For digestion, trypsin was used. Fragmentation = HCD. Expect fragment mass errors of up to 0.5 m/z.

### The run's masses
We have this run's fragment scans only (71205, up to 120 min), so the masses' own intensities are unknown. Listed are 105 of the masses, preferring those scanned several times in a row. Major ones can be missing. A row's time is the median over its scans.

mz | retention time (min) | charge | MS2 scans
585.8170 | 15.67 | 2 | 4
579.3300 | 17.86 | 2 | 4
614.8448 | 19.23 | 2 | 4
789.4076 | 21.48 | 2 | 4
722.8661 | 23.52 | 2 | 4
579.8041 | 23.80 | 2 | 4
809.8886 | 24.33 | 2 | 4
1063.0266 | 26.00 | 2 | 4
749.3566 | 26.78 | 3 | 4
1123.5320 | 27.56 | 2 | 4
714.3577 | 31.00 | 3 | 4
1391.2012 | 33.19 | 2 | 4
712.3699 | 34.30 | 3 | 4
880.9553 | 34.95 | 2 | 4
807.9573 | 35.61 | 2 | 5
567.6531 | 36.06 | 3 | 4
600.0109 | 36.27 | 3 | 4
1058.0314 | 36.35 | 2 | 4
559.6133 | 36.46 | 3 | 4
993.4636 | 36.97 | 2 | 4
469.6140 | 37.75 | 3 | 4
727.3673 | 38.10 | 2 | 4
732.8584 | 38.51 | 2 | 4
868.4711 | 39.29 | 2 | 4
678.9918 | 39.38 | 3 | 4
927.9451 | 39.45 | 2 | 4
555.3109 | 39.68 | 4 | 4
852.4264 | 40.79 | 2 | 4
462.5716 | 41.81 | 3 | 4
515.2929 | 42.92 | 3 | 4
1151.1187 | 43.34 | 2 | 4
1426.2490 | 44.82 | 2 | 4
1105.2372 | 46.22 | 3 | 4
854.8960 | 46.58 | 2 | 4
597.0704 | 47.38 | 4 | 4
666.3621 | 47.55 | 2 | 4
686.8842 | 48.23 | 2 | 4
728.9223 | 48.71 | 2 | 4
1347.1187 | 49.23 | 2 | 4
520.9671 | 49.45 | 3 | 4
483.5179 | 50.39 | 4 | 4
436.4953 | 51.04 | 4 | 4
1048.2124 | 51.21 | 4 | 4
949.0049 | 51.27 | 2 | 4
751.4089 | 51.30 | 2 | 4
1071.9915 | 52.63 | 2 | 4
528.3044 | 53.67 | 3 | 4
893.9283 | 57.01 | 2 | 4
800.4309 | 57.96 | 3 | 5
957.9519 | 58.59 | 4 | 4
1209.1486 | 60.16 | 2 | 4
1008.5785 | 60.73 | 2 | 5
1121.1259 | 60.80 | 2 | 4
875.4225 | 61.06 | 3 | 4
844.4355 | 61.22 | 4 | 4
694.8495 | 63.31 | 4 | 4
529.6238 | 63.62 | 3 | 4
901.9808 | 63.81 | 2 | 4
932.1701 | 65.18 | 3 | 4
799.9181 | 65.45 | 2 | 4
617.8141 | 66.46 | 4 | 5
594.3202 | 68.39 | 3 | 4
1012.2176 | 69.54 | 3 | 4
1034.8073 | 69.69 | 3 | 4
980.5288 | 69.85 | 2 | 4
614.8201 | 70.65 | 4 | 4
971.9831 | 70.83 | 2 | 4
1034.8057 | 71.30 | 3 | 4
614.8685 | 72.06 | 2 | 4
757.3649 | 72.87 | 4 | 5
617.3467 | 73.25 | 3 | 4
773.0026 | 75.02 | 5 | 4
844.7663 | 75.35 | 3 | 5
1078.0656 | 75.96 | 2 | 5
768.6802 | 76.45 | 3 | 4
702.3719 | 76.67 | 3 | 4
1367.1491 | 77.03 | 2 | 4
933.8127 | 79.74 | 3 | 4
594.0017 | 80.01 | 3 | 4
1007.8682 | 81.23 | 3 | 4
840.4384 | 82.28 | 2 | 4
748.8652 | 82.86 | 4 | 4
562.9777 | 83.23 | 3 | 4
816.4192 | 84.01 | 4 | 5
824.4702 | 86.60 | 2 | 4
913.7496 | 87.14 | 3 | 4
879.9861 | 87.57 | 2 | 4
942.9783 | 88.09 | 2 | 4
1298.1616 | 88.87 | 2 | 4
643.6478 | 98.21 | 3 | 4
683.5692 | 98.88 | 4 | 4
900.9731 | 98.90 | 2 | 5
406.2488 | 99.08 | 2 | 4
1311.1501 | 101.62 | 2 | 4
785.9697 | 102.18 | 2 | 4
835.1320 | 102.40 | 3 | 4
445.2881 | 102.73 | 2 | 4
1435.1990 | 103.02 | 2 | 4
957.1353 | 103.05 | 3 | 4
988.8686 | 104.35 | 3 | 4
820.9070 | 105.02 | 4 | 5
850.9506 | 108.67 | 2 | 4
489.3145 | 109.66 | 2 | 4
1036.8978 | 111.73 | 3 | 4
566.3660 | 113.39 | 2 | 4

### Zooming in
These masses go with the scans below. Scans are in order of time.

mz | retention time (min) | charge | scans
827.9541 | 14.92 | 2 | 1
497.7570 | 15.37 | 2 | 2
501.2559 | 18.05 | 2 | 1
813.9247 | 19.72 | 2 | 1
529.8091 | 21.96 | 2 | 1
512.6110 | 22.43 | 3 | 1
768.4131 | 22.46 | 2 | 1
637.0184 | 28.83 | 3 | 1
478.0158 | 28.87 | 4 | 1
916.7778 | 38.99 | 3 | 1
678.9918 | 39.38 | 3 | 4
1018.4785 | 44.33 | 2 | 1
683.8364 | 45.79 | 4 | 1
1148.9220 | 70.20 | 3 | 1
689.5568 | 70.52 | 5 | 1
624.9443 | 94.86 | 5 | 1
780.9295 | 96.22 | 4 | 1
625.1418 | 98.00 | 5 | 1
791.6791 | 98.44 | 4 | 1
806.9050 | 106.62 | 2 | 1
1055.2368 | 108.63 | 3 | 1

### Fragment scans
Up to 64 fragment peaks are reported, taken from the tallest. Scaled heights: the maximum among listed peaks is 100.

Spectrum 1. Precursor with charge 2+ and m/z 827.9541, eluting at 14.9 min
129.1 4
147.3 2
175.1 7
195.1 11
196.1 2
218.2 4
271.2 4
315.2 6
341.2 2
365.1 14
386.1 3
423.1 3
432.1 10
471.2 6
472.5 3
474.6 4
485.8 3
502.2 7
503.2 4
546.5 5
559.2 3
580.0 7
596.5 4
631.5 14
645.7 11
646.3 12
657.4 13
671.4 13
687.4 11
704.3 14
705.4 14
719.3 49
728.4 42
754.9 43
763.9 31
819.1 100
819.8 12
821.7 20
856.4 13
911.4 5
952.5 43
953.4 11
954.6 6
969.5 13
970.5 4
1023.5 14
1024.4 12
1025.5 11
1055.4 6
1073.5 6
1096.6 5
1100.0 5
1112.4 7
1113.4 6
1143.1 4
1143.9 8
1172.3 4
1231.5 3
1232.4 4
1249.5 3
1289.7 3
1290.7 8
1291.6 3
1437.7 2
Peaks accounted for: 129.1 y1-H2O | 147.3 y1 | 218.2 y2 | 315.2 b3 | 365.1 y3 | 471.2 b4 | 502.2 y4 | 559.2 y5 | 671.4 b6 | 719.3 b13^2 or y13-H2O^2 | 728.4 y13^2 | 754.9 b14^2 or y14-H2O^2 | 763.9 y14^2 | 819.1 precursor-H2O^2 | 856.4 y8 | 1096.6 b10 | 1290.7 b12 | 1291.6 b12+i
Candidates:
#1 KAN[Deamidated]RVTKPEAGHFAK 0.98

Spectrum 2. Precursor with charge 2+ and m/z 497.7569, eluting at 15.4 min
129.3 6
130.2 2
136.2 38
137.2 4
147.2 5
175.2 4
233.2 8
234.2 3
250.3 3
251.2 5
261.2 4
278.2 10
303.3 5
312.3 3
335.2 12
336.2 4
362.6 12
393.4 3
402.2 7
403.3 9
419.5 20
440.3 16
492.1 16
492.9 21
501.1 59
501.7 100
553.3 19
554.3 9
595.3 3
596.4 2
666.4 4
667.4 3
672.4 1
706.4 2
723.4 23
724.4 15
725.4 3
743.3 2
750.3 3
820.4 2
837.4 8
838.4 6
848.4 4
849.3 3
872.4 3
Peaks accounted for: no assignments
Candidates: not identified

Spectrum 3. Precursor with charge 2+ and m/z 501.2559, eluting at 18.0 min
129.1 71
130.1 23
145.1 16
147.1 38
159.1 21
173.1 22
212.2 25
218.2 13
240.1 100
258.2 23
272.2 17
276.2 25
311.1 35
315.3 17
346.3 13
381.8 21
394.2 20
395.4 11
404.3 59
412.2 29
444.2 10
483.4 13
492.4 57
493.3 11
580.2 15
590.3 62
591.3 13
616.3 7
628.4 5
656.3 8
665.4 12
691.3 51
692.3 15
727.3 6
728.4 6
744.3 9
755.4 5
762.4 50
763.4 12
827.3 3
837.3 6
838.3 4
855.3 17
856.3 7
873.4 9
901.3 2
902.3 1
Peaks accounted for: 129.1 y1-H2O | 147.1 y1 | 159.1 imm W | 212.2 a2 | 240.1 b2 | 258.2 y2-H2O | 276.2 y2 | 311.1 b3 | 346.3 y5^2 | 381.8 y6^2 | 394.2 b4-H2O | 404.3 y3 | 412.2 b4 | 492.4 precursor-H2O^2 | 580.2 b5-H2O | 590.3 y4 | 591.3 y4+i | 691.3 y5 | 692.3 y5+i | 762.4 y6 | 763.4 y6+i | 827.3 a7 | 837.3 b7-H2O | 855.3 b7 | 856.3 b7+i
Candidates:
#1 [Gln->pyro-Glu]-QQATWKEK 0.99

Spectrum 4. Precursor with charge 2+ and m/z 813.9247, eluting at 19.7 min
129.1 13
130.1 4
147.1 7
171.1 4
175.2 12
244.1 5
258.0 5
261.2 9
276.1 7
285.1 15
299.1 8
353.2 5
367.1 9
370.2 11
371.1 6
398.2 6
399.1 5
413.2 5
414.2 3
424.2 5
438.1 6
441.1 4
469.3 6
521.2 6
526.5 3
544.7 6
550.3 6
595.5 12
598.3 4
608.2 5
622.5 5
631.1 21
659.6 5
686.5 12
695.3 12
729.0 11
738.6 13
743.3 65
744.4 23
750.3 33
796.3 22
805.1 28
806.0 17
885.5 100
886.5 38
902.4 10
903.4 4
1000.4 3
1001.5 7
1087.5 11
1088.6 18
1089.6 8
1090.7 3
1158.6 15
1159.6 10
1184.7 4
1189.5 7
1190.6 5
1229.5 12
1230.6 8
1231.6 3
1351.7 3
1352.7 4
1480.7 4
Peaks accounted for: 129.1 y1-H2O | 147.1 y1 | 171.1 b2 | 258.0 y2-H2O | 276.1 y2 | 285.1 b3 | 370.2 a4 | 398.2 b4 | 441.1 a5 | 469.3 b5 | 729.0 y13^2 | 805.1 precursor-H2O^2 | 1000.4 y8 | 1087.5 y9 | 1158.6 y10 | 1159.6 y10+i | 1229.5 y11 | 1230.6 y11+i | 1351.7 b13 | 1480.7 b14
Candidates:
#1 VANLAASQPDREVEK 0.99

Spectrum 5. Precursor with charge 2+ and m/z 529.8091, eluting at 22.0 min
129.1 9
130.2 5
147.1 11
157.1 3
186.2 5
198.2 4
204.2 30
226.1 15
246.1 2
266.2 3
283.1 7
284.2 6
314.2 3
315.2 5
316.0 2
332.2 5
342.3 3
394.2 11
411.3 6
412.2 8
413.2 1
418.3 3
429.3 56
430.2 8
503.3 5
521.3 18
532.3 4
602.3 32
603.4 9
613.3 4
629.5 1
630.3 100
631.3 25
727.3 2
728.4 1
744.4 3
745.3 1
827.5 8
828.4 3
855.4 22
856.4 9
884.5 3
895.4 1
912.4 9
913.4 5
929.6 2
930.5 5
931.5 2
Peaks accounted for: 129.1 a1 or y1-H2O | 147.1 y1 | 186.2 y2-H2O | 204.2 y2 | 314.2 y3-H2O | 315.2 y3-NH3 | 332.2 y3 | 411.3 y4-H2O | 412.2 y4-NH3 | 413.2 y4-NH3+i | 418.3 b3 | 429.3 y4 | 430.2 y4+i | 503.3 a4 | 602.3 a5 | 613.3 b5-NH3 | 630.3 b5 | 631.3 b5+i | 727.3 b6 | 728.4 b6+i | 827.5 a7 | 855.4 b7 | 856.4 b7+i | 912.4 b8 | 913.4 b8+i
Candidates:
#1 RNFLVPQGK 0.99

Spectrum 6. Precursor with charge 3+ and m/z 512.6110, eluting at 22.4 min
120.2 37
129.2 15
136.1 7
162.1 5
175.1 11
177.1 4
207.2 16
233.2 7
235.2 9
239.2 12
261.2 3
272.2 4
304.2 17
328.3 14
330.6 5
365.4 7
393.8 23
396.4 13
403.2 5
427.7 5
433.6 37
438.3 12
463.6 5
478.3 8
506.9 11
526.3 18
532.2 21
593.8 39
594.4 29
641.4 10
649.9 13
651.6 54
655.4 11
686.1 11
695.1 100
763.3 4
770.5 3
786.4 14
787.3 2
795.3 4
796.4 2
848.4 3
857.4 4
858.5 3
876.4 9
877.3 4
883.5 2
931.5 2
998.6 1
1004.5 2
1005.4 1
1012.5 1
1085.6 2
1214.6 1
Peaks accounted for: 120.2 imm F | 175.1 y1 | 207.2 a2 | 235.2 b2 | 304.2 y2 | 330.6 y5^2 | 396.4 y10^3 | 506.9 precursor-H2O^3 | 532.2 y4 | 593.8 y10^2 | 651.6 y11^2 | 686.1 y12-H2O^2 | 695.1 y12^2 | 763.3 b7 | 876.4 b8 | 877.3 b8+i | 931.5 y8 | 1004.5 b9 | 1005.4 b9+i | 1085.6 b10-H2O
Candidates:
#1 FSDVRTGLKVEER 0.99

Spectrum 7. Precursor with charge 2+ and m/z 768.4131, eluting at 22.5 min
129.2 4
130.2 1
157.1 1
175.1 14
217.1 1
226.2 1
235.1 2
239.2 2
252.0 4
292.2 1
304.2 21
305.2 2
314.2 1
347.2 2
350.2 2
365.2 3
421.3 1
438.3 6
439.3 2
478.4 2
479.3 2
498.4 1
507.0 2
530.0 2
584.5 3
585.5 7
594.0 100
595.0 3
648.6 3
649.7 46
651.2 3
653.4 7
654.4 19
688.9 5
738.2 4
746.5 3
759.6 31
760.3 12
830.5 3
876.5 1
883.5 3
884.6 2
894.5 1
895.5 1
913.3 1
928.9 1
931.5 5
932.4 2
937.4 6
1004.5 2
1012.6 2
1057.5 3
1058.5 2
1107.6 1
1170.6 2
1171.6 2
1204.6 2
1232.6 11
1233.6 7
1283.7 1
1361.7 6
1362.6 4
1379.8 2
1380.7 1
Same neutral mass as scan 6, in a different charge state and at about the same time. Recurring here: scan 6's b8, b9, y1, y2, y8 and y10^2.
Peaks accounted for: 175.1 y1 | 304.2 y2 | 350.2 b3 | 594.0 y10^2 | 759.6 precursor-H2O^2 | 760.3 precursor-NH3^2 | 830.5 y7 | 876.5 b8 | 931.5 y8 | 932.4 y8+i | 1004.5 b9 | 1232.6 b11 | 1233.6 b11+i | 1361.7 b12 | 1362.6 b12+i
Candidates:
#1 FSDVRTGLKVEER 0.99

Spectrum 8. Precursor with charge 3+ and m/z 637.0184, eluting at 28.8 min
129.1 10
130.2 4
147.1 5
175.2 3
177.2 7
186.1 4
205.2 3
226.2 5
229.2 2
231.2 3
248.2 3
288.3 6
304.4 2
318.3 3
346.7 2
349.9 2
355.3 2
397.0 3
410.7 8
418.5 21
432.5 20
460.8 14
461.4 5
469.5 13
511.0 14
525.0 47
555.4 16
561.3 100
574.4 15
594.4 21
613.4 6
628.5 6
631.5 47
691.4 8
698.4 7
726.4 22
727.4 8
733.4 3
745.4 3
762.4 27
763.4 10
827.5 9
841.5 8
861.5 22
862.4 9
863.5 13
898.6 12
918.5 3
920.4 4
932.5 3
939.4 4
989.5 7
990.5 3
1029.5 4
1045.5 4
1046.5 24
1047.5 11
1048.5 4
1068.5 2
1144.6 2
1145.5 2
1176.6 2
Peaks accounted for: 129.1 y1-H2O | 147.1 y1 | 229.2 b2 | 248.2 y2 | 432.5 b7^2 | 460.8 b8^2 | 525.0 b9^2 | 561.3 y14^3 | 574.4 b10^2 | 613.4 b5 | 691.4 y5 | 698.4 a6 | 726.4 b6 | 727.4 b6+i | 745.4 y6-NH3 | 762.4 y6 | 763.4 y6+i | 841.5 y14^2 | 861.5 y7 | 862.4 y7+i | 863.5 b7 | 898.6 y15^2 | 920.4 b8 | 989.5 y8 | 990.5 y8+i | 1029.5 y9-NH3 | 1046.5 y9 | 1047.5 y9+i
Candidates:
#1 IDDRLIHGQVATRWTK 0.99

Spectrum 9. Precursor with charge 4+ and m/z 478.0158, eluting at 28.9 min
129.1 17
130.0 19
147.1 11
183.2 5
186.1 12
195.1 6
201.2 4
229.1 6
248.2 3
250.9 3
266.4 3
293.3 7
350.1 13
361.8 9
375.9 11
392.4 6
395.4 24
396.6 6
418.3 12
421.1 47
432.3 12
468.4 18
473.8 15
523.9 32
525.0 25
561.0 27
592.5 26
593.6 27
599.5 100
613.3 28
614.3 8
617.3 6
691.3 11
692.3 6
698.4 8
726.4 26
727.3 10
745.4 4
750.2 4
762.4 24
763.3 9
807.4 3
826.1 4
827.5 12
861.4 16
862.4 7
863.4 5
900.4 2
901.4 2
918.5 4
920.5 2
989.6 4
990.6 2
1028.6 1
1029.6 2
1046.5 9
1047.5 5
The same neutral mass as scan 8, at another charge and at about the same time. Recurring here: scan 8's y1, y2, y5, y6, y7, y8, y9 and y14^3.
Peaks accounted for: 129.1 y1-H2O | 130.0 y1-NH3 | 147.1 y1 | 201.2 a2 | 229.1 b2 | 248.2 y2 | 395.4 y10^3 | 432.3 b7^2 | 473.8 precursor-H2O^4 | 523.9 y9^2 | 561.0 y14^3 | 592.5 y10^2 | 599.5 y15^3 | 613.3 b5 | 614.3 b5+i | 691.3 y5 | 692.3 y5+i | 698.4 a6 | 726.4 b6 | 727.3 b6+i | 745.4 y6-NH3 | 762.4 y6 | 763.3 y6+i | 861.4 y7 | 862.4 y7+i | 863.4 b7 | 920.5 b8 | 989.6 y8 | 990.6 y8+i | 1046.5 y9 | 1047.5 y9+i
Candidates:
#1 IDDRLIHGQVATRWTK 0.99

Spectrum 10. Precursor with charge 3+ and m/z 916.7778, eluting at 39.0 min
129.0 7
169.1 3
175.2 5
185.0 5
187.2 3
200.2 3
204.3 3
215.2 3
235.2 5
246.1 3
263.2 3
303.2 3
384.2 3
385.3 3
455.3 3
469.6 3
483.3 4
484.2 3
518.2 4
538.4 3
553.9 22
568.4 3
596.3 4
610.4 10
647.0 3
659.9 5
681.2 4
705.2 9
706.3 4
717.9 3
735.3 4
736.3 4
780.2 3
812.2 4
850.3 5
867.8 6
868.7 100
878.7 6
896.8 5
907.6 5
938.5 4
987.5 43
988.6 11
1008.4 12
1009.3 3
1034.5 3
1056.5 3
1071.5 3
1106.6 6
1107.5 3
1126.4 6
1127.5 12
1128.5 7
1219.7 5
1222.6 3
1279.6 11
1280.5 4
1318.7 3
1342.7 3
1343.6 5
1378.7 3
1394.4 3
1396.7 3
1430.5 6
Peaks accounted for: 187.2 a2 | 200.2 y2-H2O | 215.2 b2 | 553.9 b10^2 | 610.4 b11^2 | 659.9 b12^2 | 938.5 b8 | 1034.5 b19^2 | 1056.5 y9 | 1106.6 b10 | 1107.5 b10+i | 1127.5 y10 | 1219.7 b11 | 1343.6 y12 | 1430.5 y13
Candidates:
#1 LTHRLTDTPAIVSTDADEMSTQM[Oxidation]AK 0.95

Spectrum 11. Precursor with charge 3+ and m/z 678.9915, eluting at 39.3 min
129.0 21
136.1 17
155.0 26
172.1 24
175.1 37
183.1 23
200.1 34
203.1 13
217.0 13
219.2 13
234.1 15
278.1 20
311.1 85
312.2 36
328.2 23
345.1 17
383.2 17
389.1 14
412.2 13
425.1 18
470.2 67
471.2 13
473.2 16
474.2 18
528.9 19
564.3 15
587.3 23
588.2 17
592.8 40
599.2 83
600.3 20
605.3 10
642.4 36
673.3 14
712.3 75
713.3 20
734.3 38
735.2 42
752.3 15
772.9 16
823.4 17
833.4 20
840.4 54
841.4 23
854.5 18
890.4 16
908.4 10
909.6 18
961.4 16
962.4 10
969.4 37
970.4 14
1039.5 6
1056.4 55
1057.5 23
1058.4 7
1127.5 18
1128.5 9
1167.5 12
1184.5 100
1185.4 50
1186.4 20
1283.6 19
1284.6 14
Peaks accounted for: 136.1 imm Y | 172.1 a2 | 175.1 y1 | 183.1 b2-NH3 | 200.1 b2 | 311.1 b3-NH3 | 328.2 b3 | 383.2 y3 | 470.2 y4 | 471.2 y4+i | 473.2 b4-H2O | 474.2 b4-NH3 | 528.9 y9^2 | 564.3 y10^2 | 587.3 b5-H2O | 592.8 y11^2 | 599.2 y5 | 600.3 y5+i | 605.3 b5 | 642.4 y12^2 | 673.3 precursor-H2O^3 | 712.3 y6 | 713.3 y6+i | 734.3 b6-H2O | 735.2 b6-NH3 | 752.3 b6 | 772.9 y14^2 | 823.4 y7-NH3 or a7 | 833.4 b7-H2O | 840.4 y7 | 841.4 y7+i | 854.5 y15^2 | 890.4 b8-H2O | 908.4 b8 | 909.6 y16-H2O^2 | 961.4 b9-H2O | 962.4 b9-H2O+i | 969.4 y8 | 970.4 y8+i | 1039.5 y9-NH3 | 1056.4 y9 | 1057.5 y9+i | 1127.5 y10 | 1128.5 y10+i | 1167.5 y11-NH3 or a11 | 1184.5 y11 | 1185.4 y11+i | 1283.6 y12 | 1284.6 y12+i
Candidates:
#1 QAQYNFVGASEQLESAHR 0.99

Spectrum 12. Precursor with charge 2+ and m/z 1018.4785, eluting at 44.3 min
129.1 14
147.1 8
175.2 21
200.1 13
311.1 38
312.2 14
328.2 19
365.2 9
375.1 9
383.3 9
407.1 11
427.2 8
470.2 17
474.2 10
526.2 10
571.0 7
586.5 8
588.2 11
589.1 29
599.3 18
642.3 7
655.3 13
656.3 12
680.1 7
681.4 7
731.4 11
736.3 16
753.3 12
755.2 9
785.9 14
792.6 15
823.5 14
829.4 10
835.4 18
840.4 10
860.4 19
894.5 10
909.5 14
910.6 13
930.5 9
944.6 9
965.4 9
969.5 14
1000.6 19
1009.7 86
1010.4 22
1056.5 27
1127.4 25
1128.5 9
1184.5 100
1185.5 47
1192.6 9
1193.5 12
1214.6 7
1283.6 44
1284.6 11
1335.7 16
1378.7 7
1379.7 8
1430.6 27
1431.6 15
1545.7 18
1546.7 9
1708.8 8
Relative to scan 11, this peptide measures about 0.99 Da heavier. Shared peaks include scan 11's y5, y7, y8, y9, y10, y11, y12 and y12^2.
Peaks accounted for: 175.2 y1 | 200.1 b2 | 311.1 b3-NH3 | 312.2 y2 | 328.2 b3 | 365.2 y3-H2O | 383.3 y3 | 470.2 y4 | 474.2 b4-NH3 | 588.2 b5-H2O | 589.1 b5-NH3 | 599.3 y5 | 642.3 y12^2 | 736.3 b6-NH3 | 753.3 b6 | 823.5 y7-NH3 | 835.4 b7-NH3 | 840.4 y7 | 909.5 b8 | 969.5 y8 | 1009.7 precursor-H2O^2 | 1056.5 y9 | 1127.4 y10 | 1128.5 y10+i | 1184.5 y11 | 1185.5 y11+i | 1283.6 y12 | 1284.6 y12+i | 1430.6 y13 | 1431.6 y13+i | 1545.7 y14 | 1546.7 y14+i | 1708.8 y15
Candidates:
#1 QAQYN[Deamidated]FVGASEQLESAHR 0.98

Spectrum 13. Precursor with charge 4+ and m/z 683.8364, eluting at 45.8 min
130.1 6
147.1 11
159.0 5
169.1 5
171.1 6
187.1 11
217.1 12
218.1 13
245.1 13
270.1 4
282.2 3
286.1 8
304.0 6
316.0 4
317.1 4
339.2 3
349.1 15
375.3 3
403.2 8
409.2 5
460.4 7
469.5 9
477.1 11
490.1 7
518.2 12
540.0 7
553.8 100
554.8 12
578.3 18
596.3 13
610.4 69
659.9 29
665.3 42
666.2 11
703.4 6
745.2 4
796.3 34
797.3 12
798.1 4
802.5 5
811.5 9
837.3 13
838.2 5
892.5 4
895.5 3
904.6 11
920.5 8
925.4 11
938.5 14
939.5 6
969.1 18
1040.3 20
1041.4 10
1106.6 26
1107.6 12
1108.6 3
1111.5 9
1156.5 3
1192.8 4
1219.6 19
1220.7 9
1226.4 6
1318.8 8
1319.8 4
Against scan 10, this peptide measures about 16.00 Da lighter. The peaks in common include scan 10's b8, b10, b10^2, b11, b11^2 and b12^2. Shifted by that mass: scan 10's y9 to 1040.3, y10 to 1111.5.
Peaks accounted for: 130.1 y1-NH3 | 147.1 y1 | 187.1 a2 | 218.1 y2 | 349.1 y3 | 469.5 b13^3 or b8^2 | 477.1 y4 | 518.2 b9^2 | 553.8 b10^2 | 578.3 y5 | 610.4 b11^2 | 659.9 b12^2 | 665.3 y6 | 666.2 y6+i | 703.4 b13^2 | 796.3 y7 | 797.3 y7+i | 802.5 b15-H2O^2 | 811.5 b15^2 | 837.3 b7 | 838.2 b7+i | 895.5 b17-H2O^2 | 904.6 b17^2 | 920.5 b8-H2O | 925.4 y8 | 938.5 b8 | 969.1 b18^2 | 1040.3 y9 | 1041.4 y9+i | 1106.6 b10 | 1107.6 b10+i | 1111.5 y10 | 1192.8 b22^2 | 1219.6 b11 | 1220.7 b11+i | 1226.4 y11 | 1318.8 b12 | 1319.8 b12+i
Candidates:
#1 LTHRLTDTPAIVSTDADEMSTQMAK 0.99

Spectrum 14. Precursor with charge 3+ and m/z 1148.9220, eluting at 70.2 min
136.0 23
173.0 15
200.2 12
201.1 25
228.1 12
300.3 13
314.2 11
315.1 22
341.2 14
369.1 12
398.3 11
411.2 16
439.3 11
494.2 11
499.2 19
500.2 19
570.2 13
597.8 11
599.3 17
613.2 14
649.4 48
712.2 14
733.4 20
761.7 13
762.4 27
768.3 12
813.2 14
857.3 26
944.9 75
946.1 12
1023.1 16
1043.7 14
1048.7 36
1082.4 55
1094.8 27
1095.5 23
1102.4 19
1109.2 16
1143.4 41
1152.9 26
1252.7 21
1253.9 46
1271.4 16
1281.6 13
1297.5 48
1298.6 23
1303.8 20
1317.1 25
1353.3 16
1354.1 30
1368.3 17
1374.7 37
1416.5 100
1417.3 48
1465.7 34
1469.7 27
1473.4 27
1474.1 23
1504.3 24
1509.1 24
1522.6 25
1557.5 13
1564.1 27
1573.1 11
Peaks accounted for: 173.0 a2 | 201.1 b2 | 300.3 b3 | 411.2 b4-NH3 | 499.2 b5 | 613.2 b6 | 761.7 y13^2 | 768.3 b21^3 | 944.9 y25^3 | 1082.4 y29^3 | 1253.9 y22^2 | 1303.8 y23^2 | 1368.3 y24^2 | 1416.5 y25^2 | 1474.1 y26^2 | 1509.1 y27^2
Candidates:
#1 SLVQANPEVAMDSIVHMTQHISPTQ[Deamidated]RAEVVR 0.60
#2 SLVQANPEVAMDSIVHMTQ[Deamidated]HISPTQRAEVVR 0.20
Too few site-determining ions to place the modification firmly.

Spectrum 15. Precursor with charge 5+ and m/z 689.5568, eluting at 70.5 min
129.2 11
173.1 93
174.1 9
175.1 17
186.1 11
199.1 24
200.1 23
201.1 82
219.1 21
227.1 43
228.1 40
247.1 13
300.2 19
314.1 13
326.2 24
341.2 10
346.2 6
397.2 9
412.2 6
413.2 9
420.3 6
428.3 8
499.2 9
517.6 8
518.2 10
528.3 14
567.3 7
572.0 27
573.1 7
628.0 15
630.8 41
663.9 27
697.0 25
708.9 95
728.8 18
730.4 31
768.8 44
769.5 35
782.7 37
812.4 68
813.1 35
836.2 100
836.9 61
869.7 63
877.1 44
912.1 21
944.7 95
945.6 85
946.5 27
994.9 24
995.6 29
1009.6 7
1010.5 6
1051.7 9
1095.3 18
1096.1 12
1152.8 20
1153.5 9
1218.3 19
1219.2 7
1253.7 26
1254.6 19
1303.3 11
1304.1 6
Peaks accounted for: 173.1 a2 | 175.1 y1 | 201.1 b2 | 300.2 b3 | 428.3 b4 | 499.2 b5 | 528.3 y9^2 | 572.0 y10^2 | 630.8 y16^3 | 663.9 y17^3 | 697.0 y12^2 | 730.4 y19^3 or b20^3 | 768.8 y20^3 or b15-H2O^2 | 812.4 y21^3 | 836.2 y22^3 | 877.1 y15^2 | 912.1 b17^2 | 944.7 y25^3 | 994.9 y17^2 | 1009.6 b10 | 1051.7 y18^2 | 1095.3 y19^2 or b20^2 | 1152.8 y20^2 | 1218.3 y21^2 | 1253.7 y22^2 | 1303.3 y23^2
Candidates:
#1 SLVQANPEVAMDSIVHMTQHISPTQRAEVVR 0.99

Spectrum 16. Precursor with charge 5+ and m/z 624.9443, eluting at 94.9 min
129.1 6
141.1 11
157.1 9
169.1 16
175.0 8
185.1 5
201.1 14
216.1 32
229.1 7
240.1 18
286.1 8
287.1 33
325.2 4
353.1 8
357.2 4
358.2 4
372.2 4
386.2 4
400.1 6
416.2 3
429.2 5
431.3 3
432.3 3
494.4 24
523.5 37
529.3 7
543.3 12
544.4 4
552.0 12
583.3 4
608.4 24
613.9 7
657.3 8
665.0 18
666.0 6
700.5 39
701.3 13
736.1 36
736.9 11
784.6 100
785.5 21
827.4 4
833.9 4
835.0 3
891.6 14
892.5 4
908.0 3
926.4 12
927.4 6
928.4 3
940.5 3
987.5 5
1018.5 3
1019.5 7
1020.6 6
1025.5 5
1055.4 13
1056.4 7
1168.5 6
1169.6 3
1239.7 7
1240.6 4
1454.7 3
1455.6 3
Peaks accounted for: 157.1 y1-H2O | 175.0 y1 | 216.1 b2 | 287.1 b3 | 386.2 y6^2 | 400.1 b4 | 494.4 y8^2 | 523.5 y14^3 | 529.3 b5 | 543.3 y4 | 544.4 y4+i | 552.0 y9^2 | 608.4 y10^2 | 613.9 b12^2 | 665.0 y11^2 or y18-H2O^3 | 700.5 y12^2 | 736.1 y13^2 | 784.6 y14^2 | 833.9 y15^2 | 891.6 y16^2 | 926.4 b9 | 927.4 b9+i | 987.5 y8 | 1454.7 b14 | 1455.6 b14+i
Candidates:
#1 SQAIEGLVKANDIDVPAALIDSEIDVLRR 0.99

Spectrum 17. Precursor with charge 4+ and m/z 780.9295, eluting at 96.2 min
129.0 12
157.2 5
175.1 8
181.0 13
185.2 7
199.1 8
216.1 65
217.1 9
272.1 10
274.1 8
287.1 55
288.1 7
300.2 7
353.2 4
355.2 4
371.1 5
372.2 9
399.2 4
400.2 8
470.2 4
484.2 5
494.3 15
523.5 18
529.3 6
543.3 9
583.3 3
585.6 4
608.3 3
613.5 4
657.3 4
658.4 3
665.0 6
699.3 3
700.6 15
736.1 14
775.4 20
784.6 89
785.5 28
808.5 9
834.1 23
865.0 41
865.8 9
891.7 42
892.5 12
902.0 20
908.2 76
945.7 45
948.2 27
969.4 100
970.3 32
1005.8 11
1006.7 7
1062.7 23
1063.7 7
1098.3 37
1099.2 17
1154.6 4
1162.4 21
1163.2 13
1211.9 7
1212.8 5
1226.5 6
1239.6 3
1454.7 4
Same neutral mass as scan 16, at another charge. Recurring here: scan 16's y8^2, y10^2, y12^2, y13^2, y14^2, y14^3, y15^2 and y16^2.
Peaks accounted for: 175.1 y1 | 199.1 b2-NH3 | 216.1 b2 | 272.1 y4^2 | 287.1 b3 | 372.2 a4 | 400.2 b4 | 494.3 y8^2 | 523.5 y14^3 | 529.3 b5 | 543.3 y4 | 608.3 y10^2 | 699.3 b7 | 700.6 y12^2 | 736.1 y13^2 | 775.4 y21^3 or y14-H2O^2 | 784.6 y14^2 | 808.5 y22^3 | 834.1 y15^2 | 865.0 y24^3 | 891.7 y16^2 | 902.0 y25-H2O^3 | 908.2 y25^3 | 945.7 y26^3 | 948.2 y17^2 | 969.4 y27^3 | 1005.8 y18^2 | 1062.7 y19^2 | 1098.3 y20^2 | 1162.4 y21^2 | 1211.9 y22^2 | 1226.5 b12 | 1454.7 b14
Candidates:
#1 SQAIEGLVKANDIDVPAALIDSEIDVLRR 0.99

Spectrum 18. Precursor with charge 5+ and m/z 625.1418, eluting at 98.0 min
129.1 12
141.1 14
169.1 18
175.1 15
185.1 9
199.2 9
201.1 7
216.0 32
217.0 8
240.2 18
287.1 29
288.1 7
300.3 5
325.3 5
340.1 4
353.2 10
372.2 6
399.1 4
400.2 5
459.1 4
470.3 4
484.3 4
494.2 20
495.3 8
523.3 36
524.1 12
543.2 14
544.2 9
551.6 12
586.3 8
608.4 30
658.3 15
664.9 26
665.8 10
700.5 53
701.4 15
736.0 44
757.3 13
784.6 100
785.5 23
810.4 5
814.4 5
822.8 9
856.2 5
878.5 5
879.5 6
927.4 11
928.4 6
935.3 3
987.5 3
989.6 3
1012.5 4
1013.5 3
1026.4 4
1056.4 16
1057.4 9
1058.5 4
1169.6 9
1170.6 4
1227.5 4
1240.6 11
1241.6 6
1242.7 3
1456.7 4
Compared with scan 17, the neutral mass is about 0.98 Da heavier. Shared peaks include that scan's y1, y4, y8^2, y10^2, y12^2, y13^2, y14^2 and y14^3.
Peaks accounted for: 175.1 y1 | 216.0 b2 | 287.1 b3 | 372.2 a4 | 400.2 b4 | 494.2 y8^2 | 523.3 y14^3 | 543.2 y4 | 551.6 y9^2 | 586.3 b6 | 608.4 y10^2 | 658.3 y5 | 664.9 y11^2 or y18-H2O^3 | 700.5 y12^2 | 736.0 y13^2 | 784.6 y14^2 | 987.5 y8 | 1012.5 y28^3 | 1227.5 b12
Candidates:
#1 SQAIEGLVKAN[Deamidated]DIDVPAALIDSEIDVLRR 0.80
#2 SQAIEGLVKANDIDVPAALIDSEIDVLRR picked at isotope +1 0.05
The extra dalton could be deamidation or an isotope peak.

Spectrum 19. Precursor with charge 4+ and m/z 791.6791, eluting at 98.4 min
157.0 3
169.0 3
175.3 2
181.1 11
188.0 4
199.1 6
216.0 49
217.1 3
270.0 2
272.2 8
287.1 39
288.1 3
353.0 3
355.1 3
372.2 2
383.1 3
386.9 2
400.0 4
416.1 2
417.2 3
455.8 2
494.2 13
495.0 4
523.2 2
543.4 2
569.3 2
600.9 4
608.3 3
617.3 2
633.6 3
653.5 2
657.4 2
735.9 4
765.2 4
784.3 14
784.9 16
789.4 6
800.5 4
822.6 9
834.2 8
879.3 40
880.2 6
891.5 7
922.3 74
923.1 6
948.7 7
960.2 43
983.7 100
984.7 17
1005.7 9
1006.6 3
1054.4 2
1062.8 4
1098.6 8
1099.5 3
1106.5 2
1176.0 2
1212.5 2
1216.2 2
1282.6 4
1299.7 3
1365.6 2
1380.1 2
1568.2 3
Compared with scan 17, the neutral mass is about 43.00 Da heavier. The peaks in common include scan 17's y8^2, y10^2, y13^2, y14^2, y15^2, y16^2, y18^2 and y19^2. Moved by the same mass, divided by the ion's charge: that scan's y22^3 to 822.6, y24^3 to 879.3, y25^3 to 922.3, y26^3 to 960.2, y27^3 to 983.7.
Peaks accounted for: 188.0 a2 | 199.1 b2-NH3 | 216.0 b2 | 270.0 b3-NH3 | 272.2 y4^2 | 287.1 b3 | 372.2 a4 | 383.1 b4-NH3 | 400.0 b4 | 494.2 y8^2 | 543.4 y4 | 608.3 y10^2 | 735.9 y13^2 | 784.9 y14^2 | 822.6 y22^3 | 834.2 y15^2 | 879.3 y24^3 | 891.5 y16^2 | 922.3 y25^3 | 960.2 y26^3 | 983.7 y27^3 | 1005.7 y18^2 | 1062.8 y19^2 | 1365.6 b13-NH3
Candidates:
#1 SQAIEGLVK[Carbamyl]ANDIDVPAALIDSEIDVLRR 0.70

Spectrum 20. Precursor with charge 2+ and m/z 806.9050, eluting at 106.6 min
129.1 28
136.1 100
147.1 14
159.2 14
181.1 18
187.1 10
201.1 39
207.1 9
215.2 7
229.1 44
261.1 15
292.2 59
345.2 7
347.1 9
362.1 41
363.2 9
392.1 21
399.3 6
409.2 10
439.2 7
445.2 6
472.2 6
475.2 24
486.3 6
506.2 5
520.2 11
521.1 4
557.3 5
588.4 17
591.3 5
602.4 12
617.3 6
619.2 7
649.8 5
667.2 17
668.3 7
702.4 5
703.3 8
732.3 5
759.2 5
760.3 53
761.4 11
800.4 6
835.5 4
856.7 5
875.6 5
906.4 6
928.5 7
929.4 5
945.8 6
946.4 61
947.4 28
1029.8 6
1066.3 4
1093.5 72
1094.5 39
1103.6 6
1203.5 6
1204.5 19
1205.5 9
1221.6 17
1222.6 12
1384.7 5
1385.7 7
Peaks accounted for: 129.1 y1-H2O | 136.1 imm Y | 147.1 y1 | 159.2 imm W | 201.1 a2 | 229.1 b2 | 261.1 y2 | 345.2 y3-NH3 | 362.1 y3 | 363.2 y3+i | 392.1 b3 | 475.2 y4 | 520.2 b4 | 521.1 b4+i | 588.4 y5 | 602.4 y10-H2O^2 | 667.2 b5 | 668.3 b5+i | 703.3 y6 | 760.3 y7 | 761.4 y7+i | 835.5 b6-H2O | 928.5 y8-H2O | 946.4 y8 | 947.4 y8+i | 1093.5 y9 | 1094.5 y9+i | 1203.5 y10-H2O | 1204.5 y10-NH3 | 1205.5 y10-NH3+i | 1221.6 y10 | 1222.6 y10+i | 1384.7 y11
Candidates:
#1 DLYQFWGDIITNK 0.99

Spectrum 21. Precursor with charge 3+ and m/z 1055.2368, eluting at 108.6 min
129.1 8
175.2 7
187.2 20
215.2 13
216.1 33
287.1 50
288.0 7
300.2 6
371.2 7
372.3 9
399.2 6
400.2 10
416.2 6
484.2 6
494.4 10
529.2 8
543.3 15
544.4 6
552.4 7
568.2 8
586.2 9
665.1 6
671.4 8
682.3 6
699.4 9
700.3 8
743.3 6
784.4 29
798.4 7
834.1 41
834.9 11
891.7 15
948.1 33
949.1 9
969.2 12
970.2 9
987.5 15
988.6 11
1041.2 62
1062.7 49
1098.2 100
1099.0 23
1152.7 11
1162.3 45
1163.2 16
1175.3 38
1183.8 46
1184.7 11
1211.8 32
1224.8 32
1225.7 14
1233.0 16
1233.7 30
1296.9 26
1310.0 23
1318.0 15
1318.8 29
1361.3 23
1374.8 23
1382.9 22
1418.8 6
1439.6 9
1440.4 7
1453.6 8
Compared with scan 17, this peptide measures about 43.00 Da heavier. Recurring here: that scan's y4, y8^2, y14^2, y15^2, y16^2, y17^2, y19^2 and y20^2. Moved by the same mass, divided by the ion's charge: scan 17's y21^2 to 1183.8, y22^2 to 1233.0.
Peaks accounted for: 175.2 y1 | 216.1 b2 | 287.1 b3 | 372.3 a4 | 400.2 b4 | 494.4 y8^2 | 529.2 b5 | 543.3 y4 | 544.4 y4+i | 568.2 b6-H2O | 586.2 b6 | 671.4 a7 | 682.3 b7-NH3 | 699.4 b7 | 784.4 y14^2 | 798.4 b8 | 834.1 y15^2 | 891.7 y16^2 | 948.1 y17^2 | 987.5 y8 | 988.6 y8+i | 1062.7 y19^2 | 1098.2 y20^2 | 1183.8 y21^2 | 1233.0 y22^2 | 1318.0 y24^2 | 1382.9 y25^2 or b13 | 1439.6 y26^2
Candidates:
#1 SQAIEGLVK[Carbamyl]ANDIDVPAALIDSEIDVLRR 0.90

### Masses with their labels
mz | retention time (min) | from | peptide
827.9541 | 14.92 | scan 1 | KAN[Deamidated]RVTKPEAGHFAK
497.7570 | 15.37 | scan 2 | unknown
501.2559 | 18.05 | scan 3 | [Gln->pyro-Glu]-QQATWKEK
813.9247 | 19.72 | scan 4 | VANLAASQPDREVEK
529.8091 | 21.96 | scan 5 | RNFLVPQGK
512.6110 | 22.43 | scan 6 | FSDVRTGLKVEER
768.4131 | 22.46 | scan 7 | FSDVRTGLKVEER
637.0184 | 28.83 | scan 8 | IDDRLIHGQVATRWTK
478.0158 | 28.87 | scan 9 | IDDRLIHGQVATRWTK
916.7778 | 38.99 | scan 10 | LTHRLTDTPAIVSTDADEMSTQM[Oxidation]AK
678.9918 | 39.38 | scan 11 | QAQYNFVGASEQLESAHR
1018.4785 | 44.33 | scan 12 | QAQYN[Deamidated]FVGASEQLESAHR
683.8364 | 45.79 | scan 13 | LTHRLTDTPAIVSTDADEMSTQMAK
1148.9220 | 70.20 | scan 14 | SLVQANPEVAMDSIVHMTQHISPTQ[Deamidated]RAEVVR (uncertain)
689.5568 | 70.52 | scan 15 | SLVQANPEVAMDSIVHMTQHISPTQRAEVVR
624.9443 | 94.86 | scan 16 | SQAIEGLVKANDIDVPAALIDSEIDVLRR
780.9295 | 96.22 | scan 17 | SQAIEGLVKANDIDVPAALIDSEIDVLRR
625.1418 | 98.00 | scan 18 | SQAIEGLVKAN[Deamidated]DIDVPAALIDSEIDVLRR (uncertain)
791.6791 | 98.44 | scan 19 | SQAIEGLVK[Carbamyl]ANDIDVPAALIDSEIDVLRR (uncertain)
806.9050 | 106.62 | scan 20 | DLYQFWGDIITNK
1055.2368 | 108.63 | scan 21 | SQAIEGLVK[Carbamyl]ANDIDVPAALIDSEIDVLRR